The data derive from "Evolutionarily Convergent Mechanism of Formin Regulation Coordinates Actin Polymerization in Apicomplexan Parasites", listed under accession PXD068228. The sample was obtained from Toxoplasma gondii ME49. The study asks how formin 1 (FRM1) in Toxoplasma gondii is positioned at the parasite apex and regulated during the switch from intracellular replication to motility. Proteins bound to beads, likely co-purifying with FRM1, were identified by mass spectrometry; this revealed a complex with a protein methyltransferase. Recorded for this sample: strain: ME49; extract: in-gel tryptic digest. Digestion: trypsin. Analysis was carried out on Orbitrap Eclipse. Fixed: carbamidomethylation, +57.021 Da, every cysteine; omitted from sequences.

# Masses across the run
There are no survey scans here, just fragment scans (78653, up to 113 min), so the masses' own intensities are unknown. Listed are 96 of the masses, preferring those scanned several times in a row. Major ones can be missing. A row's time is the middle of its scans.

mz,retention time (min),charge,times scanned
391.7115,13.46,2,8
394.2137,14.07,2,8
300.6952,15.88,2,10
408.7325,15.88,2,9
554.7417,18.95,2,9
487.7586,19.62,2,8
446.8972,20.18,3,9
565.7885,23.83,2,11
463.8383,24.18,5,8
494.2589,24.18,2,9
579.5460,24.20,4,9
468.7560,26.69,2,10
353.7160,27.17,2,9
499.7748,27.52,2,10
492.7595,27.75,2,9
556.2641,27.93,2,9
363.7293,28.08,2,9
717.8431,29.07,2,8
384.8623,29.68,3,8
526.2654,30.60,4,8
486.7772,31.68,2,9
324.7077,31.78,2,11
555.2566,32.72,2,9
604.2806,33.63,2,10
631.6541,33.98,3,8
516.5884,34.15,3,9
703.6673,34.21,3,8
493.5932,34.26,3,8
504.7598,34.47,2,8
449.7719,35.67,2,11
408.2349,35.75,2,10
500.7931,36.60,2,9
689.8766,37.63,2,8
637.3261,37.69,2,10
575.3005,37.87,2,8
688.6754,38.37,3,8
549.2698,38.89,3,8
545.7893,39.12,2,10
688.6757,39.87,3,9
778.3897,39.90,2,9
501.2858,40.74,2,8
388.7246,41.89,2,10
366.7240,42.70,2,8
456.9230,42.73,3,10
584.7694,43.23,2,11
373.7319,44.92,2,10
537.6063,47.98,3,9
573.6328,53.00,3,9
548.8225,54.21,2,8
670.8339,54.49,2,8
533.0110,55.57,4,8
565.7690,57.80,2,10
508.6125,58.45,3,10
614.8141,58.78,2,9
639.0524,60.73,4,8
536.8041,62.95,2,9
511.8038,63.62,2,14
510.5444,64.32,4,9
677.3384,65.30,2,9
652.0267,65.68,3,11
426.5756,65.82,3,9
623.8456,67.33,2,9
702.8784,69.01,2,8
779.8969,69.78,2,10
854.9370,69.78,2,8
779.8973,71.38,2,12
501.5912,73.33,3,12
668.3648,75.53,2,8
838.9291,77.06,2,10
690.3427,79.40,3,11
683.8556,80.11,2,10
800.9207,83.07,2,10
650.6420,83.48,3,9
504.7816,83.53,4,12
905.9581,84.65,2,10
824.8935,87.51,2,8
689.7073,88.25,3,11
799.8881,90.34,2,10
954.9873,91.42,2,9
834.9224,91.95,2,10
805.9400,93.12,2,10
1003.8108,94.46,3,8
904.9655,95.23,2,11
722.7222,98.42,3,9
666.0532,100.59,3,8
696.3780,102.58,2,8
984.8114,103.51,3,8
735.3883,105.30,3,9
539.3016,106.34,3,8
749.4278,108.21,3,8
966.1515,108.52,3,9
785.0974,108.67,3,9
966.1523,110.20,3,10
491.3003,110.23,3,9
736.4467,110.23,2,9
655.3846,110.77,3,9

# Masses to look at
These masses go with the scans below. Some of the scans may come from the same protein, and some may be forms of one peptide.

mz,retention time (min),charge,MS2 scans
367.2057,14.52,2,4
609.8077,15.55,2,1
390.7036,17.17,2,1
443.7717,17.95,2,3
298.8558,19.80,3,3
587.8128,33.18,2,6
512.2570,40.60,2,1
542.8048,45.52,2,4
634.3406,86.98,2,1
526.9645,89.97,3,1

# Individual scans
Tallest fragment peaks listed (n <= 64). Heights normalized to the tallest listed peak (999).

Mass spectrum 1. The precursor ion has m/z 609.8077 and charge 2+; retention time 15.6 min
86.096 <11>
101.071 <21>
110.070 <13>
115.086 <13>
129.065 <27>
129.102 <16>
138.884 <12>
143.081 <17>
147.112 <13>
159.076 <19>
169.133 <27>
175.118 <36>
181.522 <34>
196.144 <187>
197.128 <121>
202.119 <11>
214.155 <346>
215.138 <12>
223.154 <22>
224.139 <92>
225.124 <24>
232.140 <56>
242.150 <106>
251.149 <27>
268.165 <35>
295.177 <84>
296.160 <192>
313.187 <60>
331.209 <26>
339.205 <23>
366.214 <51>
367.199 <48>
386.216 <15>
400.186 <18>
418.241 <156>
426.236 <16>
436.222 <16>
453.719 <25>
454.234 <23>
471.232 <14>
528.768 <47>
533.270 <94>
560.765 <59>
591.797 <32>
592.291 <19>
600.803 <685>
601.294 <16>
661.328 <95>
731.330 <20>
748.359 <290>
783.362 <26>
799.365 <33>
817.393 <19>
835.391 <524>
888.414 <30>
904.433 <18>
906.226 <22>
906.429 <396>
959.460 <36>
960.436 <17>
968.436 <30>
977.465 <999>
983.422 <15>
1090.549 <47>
Interpretation: QLAKTNWDDK, 0.90
Source protein: PAN domain-containing protein (TGRH88_042150, A0A7J6K0J0)
Assignments: 147.112 is y1+, 906.429 is y7+, 453.719 is y7++, 977.465 is y8+, 1090.549 is y9+, 242.150 is b2+, 313.187 is b3+, 129.102 is y1-H2O+, 888.414 is y7-H2O+, 959.460 is y8-H2O+, 960.436 is y8-NH3+, 224.139 is b2-H2O+, 225.124 is b2-NH3+, 295.177 is b3-H2O+, 296.160 is b3-NH3+, 101.071 is a1+, 214.155 is a2+, 600.803 is precursor-H2O++, 601.294 is precursor-NH3++, 86.096 is imm. L/I

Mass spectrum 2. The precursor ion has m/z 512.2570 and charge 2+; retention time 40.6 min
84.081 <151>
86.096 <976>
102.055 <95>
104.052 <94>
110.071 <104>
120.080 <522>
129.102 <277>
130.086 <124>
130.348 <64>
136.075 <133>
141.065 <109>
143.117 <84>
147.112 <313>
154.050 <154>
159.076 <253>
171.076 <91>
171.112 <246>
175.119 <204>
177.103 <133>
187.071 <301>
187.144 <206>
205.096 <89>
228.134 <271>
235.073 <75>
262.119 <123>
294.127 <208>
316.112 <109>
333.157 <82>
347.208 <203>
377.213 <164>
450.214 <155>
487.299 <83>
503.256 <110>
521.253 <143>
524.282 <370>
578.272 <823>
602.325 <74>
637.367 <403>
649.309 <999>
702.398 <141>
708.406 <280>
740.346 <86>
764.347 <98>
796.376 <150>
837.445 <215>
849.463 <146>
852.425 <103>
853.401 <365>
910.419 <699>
Interpretation: LGGFAGASMGR, 0.99
Source protein: Uncharacterized protein (TGME49_289540, S8EZZ7)
Assignments: 175.119 is y1+, 450.214 is y4+, 521.253 is y5+, 578.272 is y6+, 649.309 is y7+, 796.376 is y8+, 853.401 is y9+, 910.419 is y10+, 171.112 is b2+, 228.134 is b3+, 503.256 is b6+, 143.117 is a2+, 141.065 is int. AS-H2O, 159.076 is int. AS, 177.103 is int. GF-CO, 205.096 is int. GF, 262.119 is int. GGF, 333.157 is int. GGFA, 86.096 is imm. L/I, 104.052 is imm. M, 120.080 is imm. F

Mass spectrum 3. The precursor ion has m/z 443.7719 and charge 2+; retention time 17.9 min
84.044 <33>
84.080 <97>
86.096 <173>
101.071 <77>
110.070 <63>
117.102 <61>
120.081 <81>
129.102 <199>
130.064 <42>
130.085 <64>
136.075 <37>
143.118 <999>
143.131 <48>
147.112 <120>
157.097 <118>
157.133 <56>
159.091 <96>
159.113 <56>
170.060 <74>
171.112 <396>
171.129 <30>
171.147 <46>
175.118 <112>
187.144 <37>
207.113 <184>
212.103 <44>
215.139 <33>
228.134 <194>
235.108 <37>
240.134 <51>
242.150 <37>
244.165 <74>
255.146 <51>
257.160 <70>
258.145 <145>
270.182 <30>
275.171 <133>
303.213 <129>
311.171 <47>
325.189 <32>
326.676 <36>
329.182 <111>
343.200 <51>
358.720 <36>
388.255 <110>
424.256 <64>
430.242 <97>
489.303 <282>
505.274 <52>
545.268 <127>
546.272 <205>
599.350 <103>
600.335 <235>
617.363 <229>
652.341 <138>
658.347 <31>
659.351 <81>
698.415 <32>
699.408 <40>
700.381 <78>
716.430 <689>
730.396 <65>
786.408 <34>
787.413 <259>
Interpretation: AVVQTLQK, 0.99
Source protein: Uncharacterized protein (TGME49_289540, S8EZZ7)
Assignments: 147.112 is y1+, 275.171 is y2+, 388.255 is y3+, 489.303 is y4+, 617.363 is y5+, 716.430 is y6+, 358.720 is y6++, 171.112 is b2+, 270.182 is b3+, 129.102 is y1-H2O+, 130.085 is y1-NH3+, 257.160 is y2-H2O+, 258.145 is y2-NH3+, 599.350 is y5-H2O+, 600.335 is y5-NH3+, 698.415 is y6-H2O+, 699.408 is y6-NH3+, 143.118 is a2+, 187.144 is int. TL-CO, 215.139 is int. TL, 242.150 is int. LQ, 311.171 is int. VQT-H2O, 325.189 is int. QTL-H2O, 329.182 is int. VQT, 343.200 is int. QTL, 84.044 is imm. Q-NH3, 84.080 is imm. K-NH3, 86.096 is imm. L/I, 101.071 is imm. Q
Probable co-eluting peptide: VGAIDSAPR (2+, m/z 443.24): 157.097 is b2+, 175.118 is y1+, 228.134 is b3+, 430.242 is y4+, 545.268 is y5+, 658.347 is y6+, 786.408 is y8+

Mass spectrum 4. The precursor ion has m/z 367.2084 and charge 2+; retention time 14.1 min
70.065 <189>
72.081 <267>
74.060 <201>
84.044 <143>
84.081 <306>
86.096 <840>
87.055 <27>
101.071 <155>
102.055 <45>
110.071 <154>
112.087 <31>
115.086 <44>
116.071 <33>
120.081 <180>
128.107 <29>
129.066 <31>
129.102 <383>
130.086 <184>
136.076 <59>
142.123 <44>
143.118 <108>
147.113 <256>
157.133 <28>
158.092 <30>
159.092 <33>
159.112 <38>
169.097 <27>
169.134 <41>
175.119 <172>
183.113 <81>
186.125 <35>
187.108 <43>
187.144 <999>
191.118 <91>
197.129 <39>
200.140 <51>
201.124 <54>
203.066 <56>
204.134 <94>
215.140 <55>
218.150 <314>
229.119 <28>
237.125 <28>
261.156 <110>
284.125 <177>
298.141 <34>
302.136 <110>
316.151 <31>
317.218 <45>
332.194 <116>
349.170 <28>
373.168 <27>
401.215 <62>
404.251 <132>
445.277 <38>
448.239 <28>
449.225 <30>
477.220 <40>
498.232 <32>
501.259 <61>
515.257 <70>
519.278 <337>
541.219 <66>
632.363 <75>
Interpretation: LTDSLGK, 0.95
Source protein: Chaperone clp, putative (TGME49_302000, S8EMK0)
Assignments: 147.113 is y1+, 204.134 is y2+, 317.218 is y3+, 404.251 is y4+, 519.278 is y5+, 215.140 is b2+, 129.102 is y1-H2O+, 130.086 is y1-NH3+, 186.125 is y2-H2O+, 187.108 is y2-NH3+, 197.129 is b2-H2O+, 187.144 is a2+, 183.113 is int. SL-H2O, 201.124 is int. SL, 203.066 is int. DS, 298.141 is int. DSL-H2O, 316.151 is int. DSL, 74.060 is imm. T, 84.081 is imm. K-NH3, 86.096 is imm. L/I

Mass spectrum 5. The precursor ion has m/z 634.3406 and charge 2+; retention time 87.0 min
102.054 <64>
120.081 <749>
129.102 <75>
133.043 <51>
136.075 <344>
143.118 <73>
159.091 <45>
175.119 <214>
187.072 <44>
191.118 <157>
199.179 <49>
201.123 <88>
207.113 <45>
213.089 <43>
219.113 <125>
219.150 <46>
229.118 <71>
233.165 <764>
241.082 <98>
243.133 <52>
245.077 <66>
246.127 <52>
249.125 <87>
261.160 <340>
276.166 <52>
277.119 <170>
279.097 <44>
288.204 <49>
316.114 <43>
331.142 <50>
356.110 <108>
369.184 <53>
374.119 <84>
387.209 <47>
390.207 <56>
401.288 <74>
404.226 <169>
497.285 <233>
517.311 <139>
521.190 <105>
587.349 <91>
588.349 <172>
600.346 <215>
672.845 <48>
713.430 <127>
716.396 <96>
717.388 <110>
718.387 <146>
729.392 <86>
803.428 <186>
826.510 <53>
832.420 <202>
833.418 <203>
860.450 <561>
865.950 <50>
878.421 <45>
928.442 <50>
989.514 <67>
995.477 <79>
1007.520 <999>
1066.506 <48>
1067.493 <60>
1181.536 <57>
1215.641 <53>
Interpretation: FLFGSEADLIR, 0.99
Source protein: Chaperone clp, putative (TGME49_302000, S8EMK0)
Assignments: 175.119 is y1+, 288.204 is y2+, 401.288 is y3+, 587.349 is y5+, 716.396 is y6+, 803.428 is y7+, 860.450 is y8+, 1007.520 is y9+, 261.160 is b2+, 989.514 is y9-H2O+, 233.165 is a2+, 187.072 is int. AD, 201.123 is int. DL-CO, 229.118 is int. DL, 316.114 is int. EAD, 102.054 is imm. E, 120.081 is imm. F
Probable co-eluting peptide: AFVETAVDAYDEAIQTR (3+, m/z 633.64): 219.113 is b2+, 276.166 is y2+, 404.226 is y3+, 517.311 is y4+, 588.349 is y5+, 717.388 is y6+, 832.420 is y7+, 995.477 is y8+

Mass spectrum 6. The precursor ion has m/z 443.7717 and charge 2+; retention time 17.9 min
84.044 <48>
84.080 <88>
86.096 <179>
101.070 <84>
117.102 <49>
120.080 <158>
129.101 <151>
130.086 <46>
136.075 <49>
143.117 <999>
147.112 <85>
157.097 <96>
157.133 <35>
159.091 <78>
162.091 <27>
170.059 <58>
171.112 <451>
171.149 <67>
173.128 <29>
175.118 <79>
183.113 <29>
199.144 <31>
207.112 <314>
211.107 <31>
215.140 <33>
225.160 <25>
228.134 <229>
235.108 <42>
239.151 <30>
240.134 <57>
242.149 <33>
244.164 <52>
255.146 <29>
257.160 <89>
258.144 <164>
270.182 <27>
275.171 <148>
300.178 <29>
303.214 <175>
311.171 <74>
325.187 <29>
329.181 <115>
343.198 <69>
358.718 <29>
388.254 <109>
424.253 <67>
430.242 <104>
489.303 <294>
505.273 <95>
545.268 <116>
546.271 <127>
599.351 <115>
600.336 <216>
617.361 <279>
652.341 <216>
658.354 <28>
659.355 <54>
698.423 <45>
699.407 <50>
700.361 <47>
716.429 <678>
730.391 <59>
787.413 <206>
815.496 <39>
Same precursor as scan 3 and at about the same time. Recurring here: that scan's b3+, y1+, y2+, y3+, y4+, y5+, y6+ and y6++.
Interpretation: AVVQTLQK, 0.99
Source protein: Uncharacterized protein (TGME49_289540, S8EZZ7)
Assignments: 147.112 is y1+, 275.171 is y2+, 388.254 is y3+, 489.303 is y4+, 617.361 is y5+, 716.429 is y6+, 358.718 is y6++, 815.496 is y7+, 171.112 is b2+, 270.182 is b3+, 129.101 is y1-H2O+, 130.086 is y1-NH3+, 257.160 is y2-H2O+, 258.144 is y2-NH3+, 599.351 is y5-H2O+, 600.336 is y5-NH3+, 300.178 is y5-H2O++, 698.423 is y6-H2O+, 699.407 is y6-NH3+, 143.117 is a2+, 171.149 is int. VV-CO, 199.144 is int. VV, 215.140 is int. TL, 242.149 is int. LQ, 311.171 is int. VQT-H2O, 325.187 is int. QTL-H2O, 329.181 is int. VQT, 343.198 is int. QTL, 84.044 is imm. Q-NH3, 84.080 is imm. K-NH3, 86.096 is imm. L/I, 101.070 is imm. Q
Probable co-eluting peptide: VGAIDSAPR (2+, m/z 443.24): 157.097 is b2+, 175.118 is y1+, 228.134 is b3+, 430.242 is y4+, 545.268 is y5+, 658.354 is y6+

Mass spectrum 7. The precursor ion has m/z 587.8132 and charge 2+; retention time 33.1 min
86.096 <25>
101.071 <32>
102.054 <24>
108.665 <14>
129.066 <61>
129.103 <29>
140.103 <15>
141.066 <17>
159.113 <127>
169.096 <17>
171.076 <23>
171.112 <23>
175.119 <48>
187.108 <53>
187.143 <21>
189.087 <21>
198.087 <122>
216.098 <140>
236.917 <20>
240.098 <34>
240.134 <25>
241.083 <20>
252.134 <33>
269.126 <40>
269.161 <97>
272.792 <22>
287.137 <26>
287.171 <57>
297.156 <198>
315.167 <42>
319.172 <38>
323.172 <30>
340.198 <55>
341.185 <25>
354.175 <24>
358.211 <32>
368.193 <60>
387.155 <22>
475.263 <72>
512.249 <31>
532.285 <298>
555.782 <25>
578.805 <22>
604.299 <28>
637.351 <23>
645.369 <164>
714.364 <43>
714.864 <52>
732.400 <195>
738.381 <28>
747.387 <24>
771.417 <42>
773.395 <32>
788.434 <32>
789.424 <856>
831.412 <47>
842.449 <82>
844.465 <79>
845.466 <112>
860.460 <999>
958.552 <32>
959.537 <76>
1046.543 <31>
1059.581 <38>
Interpretation: GASVAGSLGGVGSR, 0.99
Source protein: Uncharacterized protein (TGME49_289540, S8EZZ7)
Assignments: 175.119 is y1+, 319.172 is y3+, 475.263 is y5+, 532.285 is y6+, 645.369 is y7+, 732.400 is y8+, 789.424 is y9+, 860.460 is y10+, 959.537 is y11+, 129.066 is b2+, 216.098 is b3+, 315.167 is b4+, 771.417 is y9-H2O+, 842.449 is y10-H2O+, 198.087 is b3-H2O+, 297.156 is b4-H2O+, 368.193 is b5-H2O+, 512.249 is b7-H2O+, 101.071 is a2+, 287.171 is a4+, 578.805 is precursor-H2O++, 159.113 is int. SV-CO, 169.096 is int. SV-H2O, 171.112 is int. VA, 187.108 is int. SV, 86.096 is imm. L/I

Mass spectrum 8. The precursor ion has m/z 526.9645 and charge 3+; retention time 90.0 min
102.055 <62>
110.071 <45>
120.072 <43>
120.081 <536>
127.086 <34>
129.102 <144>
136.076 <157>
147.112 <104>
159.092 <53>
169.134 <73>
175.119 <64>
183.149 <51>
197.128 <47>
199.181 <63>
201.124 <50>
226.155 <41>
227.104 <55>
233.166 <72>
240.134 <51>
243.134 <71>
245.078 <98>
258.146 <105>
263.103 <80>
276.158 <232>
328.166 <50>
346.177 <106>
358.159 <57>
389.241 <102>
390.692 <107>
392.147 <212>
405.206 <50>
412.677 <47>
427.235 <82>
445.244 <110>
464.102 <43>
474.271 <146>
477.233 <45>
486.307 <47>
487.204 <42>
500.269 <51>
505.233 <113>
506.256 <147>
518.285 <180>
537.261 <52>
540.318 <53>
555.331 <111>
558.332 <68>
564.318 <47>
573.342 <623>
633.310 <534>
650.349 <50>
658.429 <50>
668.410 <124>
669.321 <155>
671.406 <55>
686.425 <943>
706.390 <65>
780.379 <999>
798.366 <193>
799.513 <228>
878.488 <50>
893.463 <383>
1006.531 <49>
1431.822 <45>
Interpretation: KPFTVLLFDEIEK, 0.99
Source protein: Chaperone clp, putative (TGME49_302000, S8EMK0)
Assignments: 147.112 is y1+, 276.158 is y2+, 389.241 is y3+, 518.285 is y4+, 633.310 is y5+, 780.379 is y6+, 390.692 is y6++, 893.463 is y7+, 1006.531 is y8+, 226.155 is b2+, 474.271 is b4+, 573.342 is b5+, 686.425 is b6+, 799.513 is b7+, 129.102 is y1-H2O+, 258.146 is y2-H2O+, 500.269 is y4-H2O+, 555.331 is b5-H2O+, 668.410 is b6-H2O+, 658.429 is a6+, 201.124 is int. TV, 243.134 is int. EI, 245.078 is int. DE, 263.103 is int. FD, 328.166 is int. PFT-H2O, 346.177 is int. PFT, 358.159 is int. DEI, 392.147 is int. FDE, 445.244 is int. PFTV, 487.204 is int. DEIE, 505.233 is int. LFDE, 558.332 is int. PFTVL, 102.055 is imm. E, 120.081 is imm. F

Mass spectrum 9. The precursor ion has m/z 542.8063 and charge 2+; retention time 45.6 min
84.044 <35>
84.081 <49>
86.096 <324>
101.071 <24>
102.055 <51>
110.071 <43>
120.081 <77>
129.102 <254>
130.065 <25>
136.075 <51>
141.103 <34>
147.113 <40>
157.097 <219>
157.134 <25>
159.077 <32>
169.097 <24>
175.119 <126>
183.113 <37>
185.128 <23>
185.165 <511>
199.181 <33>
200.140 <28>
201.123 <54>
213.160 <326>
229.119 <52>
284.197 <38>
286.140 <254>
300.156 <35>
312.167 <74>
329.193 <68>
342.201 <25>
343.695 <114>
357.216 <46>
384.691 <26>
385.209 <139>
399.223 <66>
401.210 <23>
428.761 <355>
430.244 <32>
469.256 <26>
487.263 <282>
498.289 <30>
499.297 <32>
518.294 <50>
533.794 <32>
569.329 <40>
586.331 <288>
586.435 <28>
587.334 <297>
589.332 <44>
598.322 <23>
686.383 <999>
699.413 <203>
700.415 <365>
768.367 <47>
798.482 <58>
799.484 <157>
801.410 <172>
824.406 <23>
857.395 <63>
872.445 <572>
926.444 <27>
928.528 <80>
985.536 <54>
Interpretation: VLADPATLER, 0.99
Source protein: Uncharacterized protein (TGME49_289540, S8EZZ7)
Assignments: 175.119 is y1+, 518.294 is y4+, 589.332 is y5+, 686.383 is y6+, 343.695 is y6++, 801.410 is y7+, 401.210 is y7++, 872.445 is y8+, 985.536 is y9+, 213.160 is b2+, 284.197 is b3+, 399.223 is b4+, 185.165 is a2+, 533.794 is precursor-H2O++, 141.103 is int. PA-CO, 157.134 is int. LA-CO, 169.097 is int. PA, 185.128 is int. LA, 300.156 is int. LAD, 84.044 is imm. E-H2O, 86.096 is imm. L/I, 102.055 is imm. E
Probable co-eluting peptide: GVEVIVGTPGR (2+, m/z 542.31): 157.097 is b2+, 286.140 is b3+, 329.193 is y3+, 385.209 is b4+, 430.244 is y4+, 487.263 is y5+, 498.289 is b5+, 586.331 is y6+, 699.413 is y7+, 798.482 is y8+

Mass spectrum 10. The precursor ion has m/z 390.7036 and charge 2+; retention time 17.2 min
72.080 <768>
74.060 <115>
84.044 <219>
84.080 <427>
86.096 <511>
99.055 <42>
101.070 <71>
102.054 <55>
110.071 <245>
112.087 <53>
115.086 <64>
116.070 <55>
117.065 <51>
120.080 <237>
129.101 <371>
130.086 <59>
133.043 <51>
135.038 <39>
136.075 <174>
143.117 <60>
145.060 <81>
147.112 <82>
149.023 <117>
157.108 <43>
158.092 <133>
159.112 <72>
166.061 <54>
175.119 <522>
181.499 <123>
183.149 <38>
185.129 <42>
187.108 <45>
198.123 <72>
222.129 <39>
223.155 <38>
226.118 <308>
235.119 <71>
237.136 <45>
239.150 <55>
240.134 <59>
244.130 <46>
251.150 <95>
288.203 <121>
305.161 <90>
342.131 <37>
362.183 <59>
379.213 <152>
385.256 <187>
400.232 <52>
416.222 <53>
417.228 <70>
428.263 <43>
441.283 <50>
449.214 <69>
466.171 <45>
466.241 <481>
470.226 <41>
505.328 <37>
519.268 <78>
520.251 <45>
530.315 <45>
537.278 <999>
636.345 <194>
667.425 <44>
Interpretation: GSVASGFR, 0.99
Source protein: Uncharacterized protein (TGME49_289540, S8EZZ7)
Assignments: 175.119 is y1+, 379.213 is y3+, 466.241 is y4+, 537.278 is y5+, 636.345 is y6+, 145.060 is b2+, 244.130 is b3+, 157.108 is y1-H2O+, 158.092 is y1-NH3+, 305.161 is y2-NH3+, 362.183 is y3-NH3+, 449.214 is y4-NH3+, 519.268 is y5-H2O+, 520.251 is y5-NH3+, 226.118 is b3-H2O+, 117.065 is a2+, 159.112 is int. SV-CO, 187.108 is int. SV, 72.080 is imm. V, 112.087 is imm. R-NH3, 120.080 is imm. F

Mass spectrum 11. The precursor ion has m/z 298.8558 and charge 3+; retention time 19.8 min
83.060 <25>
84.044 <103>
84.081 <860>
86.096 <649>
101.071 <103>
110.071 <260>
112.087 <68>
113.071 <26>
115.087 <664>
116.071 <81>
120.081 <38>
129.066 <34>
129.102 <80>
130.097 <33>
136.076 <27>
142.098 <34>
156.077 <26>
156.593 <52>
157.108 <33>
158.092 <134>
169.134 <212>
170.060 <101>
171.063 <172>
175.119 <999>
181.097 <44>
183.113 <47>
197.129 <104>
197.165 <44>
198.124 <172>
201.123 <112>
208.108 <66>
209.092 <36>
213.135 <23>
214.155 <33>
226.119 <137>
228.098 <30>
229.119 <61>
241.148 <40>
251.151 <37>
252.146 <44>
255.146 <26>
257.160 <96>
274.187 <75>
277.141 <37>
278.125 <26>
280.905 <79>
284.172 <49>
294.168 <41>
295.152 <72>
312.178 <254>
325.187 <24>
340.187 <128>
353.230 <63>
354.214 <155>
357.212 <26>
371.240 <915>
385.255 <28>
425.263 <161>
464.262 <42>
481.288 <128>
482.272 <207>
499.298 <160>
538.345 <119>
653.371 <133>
Interpretation: KLDLLHR, 0.99
Source protein: Uncharacterized protein (TGME49_289540, S8EZZ7)
Assignments: 175.119 is y1+, 312.178 is y2+, 156.593 is y2++, 425.263 is y3+, 213.135 is y3++, 538.345 is y4+, 653.371 is y5+, 357.212 is b3+, 157.108 is y1-H2O+, 158.092 is y1-NH3+, 294.168 is y2-H2O+, 295.152 is y2-NH3+, 340.187 is b3-NH3+, 84.081 is imm. K-NH3, 86.096 is imm. L/I, 110.071 is imm. H, 112.087 is imm. R-NH3

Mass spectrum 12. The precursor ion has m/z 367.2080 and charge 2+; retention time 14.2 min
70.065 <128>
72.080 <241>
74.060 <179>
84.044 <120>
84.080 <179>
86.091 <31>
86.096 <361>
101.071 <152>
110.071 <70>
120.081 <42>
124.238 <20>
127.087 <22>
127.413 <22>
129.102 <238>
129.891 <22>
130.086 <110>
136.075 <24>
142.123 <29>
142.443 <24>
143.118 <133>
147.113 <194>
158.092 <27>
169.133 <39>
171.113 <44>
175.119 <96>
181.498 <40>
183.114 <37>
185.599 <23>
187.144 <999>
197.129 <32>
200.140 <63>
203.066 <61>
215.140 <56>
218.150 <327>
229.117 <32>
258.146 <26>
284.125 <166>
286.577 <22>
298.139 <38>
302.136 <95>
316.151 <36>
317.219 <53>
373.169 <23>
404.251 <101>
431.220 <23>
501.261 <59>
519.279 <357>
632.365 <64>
Same precursor as scan 4 and at about the same time. Shared peaks include that scan's b2+, y1+, y3+, y4+ and y5+.
Interpretation: LTDSLGK, 0.90
Source protein: Chaperone clp, putative (TGME49_302000, S8EMK0)
Assignments: 147.113 is y1+, 317.219 is y3+, 404.251 is y4+, 519.279 is y5+, 215.140 is b2+, 129.102 is y1-H2O+, 130.086 is y1-NH3+, 197.129 is b2-H2O+, 187.144 is a2+, 143.118 is int. LG-CO, 171.113 is int. LG, 203.066 is int. DS, 258.146 is int. SLG, 298.139 is int. DSL-H2O, 316.151 is int. DSL, 74.060 is imm. T, 84.080 is imm. K-NH3, 86.096 is imm. L/I

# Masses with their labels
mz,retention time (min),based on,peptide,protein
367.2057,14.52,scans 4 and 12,LTDSLGK,"Chaperone clp, putative (S8EMK0)"
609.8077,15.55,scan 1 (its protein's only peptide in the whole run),QLAKTNWDDK,PAN domain-containing protein (A0A7J6K0J0) (rests on one peptide)
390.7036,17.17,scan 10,GSVASGFR,Uncharacterized protein (S8EZZ7)
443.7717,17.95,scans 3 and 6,AVVQTLQK,Uncharacterized protein (S8EZZ7)
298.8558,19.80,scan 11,KLDLLHR,Uncharacterized protein (S8EZZ7)
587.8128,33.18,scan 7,GASVAGSLGGVGSR,Uncharacterized protein (S8EZZ7)
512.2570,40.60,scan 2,LGGFAGASMGR,Uncharacterized protein (S8EZZ7)
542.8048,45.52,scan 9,VLADPATLER,Uncharacterized protein (S8EZZ7)
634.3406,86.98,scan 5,FLFGSEADLIR,"Chaperone clp, putative (S8EMK0)"
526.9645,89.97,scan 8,KPFTVLLFDEIEK,"Chaperone clp, putative (S8EMK0)"

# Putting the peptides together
- Scans 2, 3, 6, 7, 9, 10 and 11: 6 peptides of Uncharacterized protein (TGME49_289540, S8EZZ7). These scans cover residues 658-664, 668-677, 708-715, 859-866 and 885-909 of its 937 residues.
- Scans 4, 5, 8 and 12: 3 peptides of Chaperone clp, putative (TGME49_302000, S8EMK0). These scans cover residues 502-512, 550-562 and 580-586 of its 754 residues.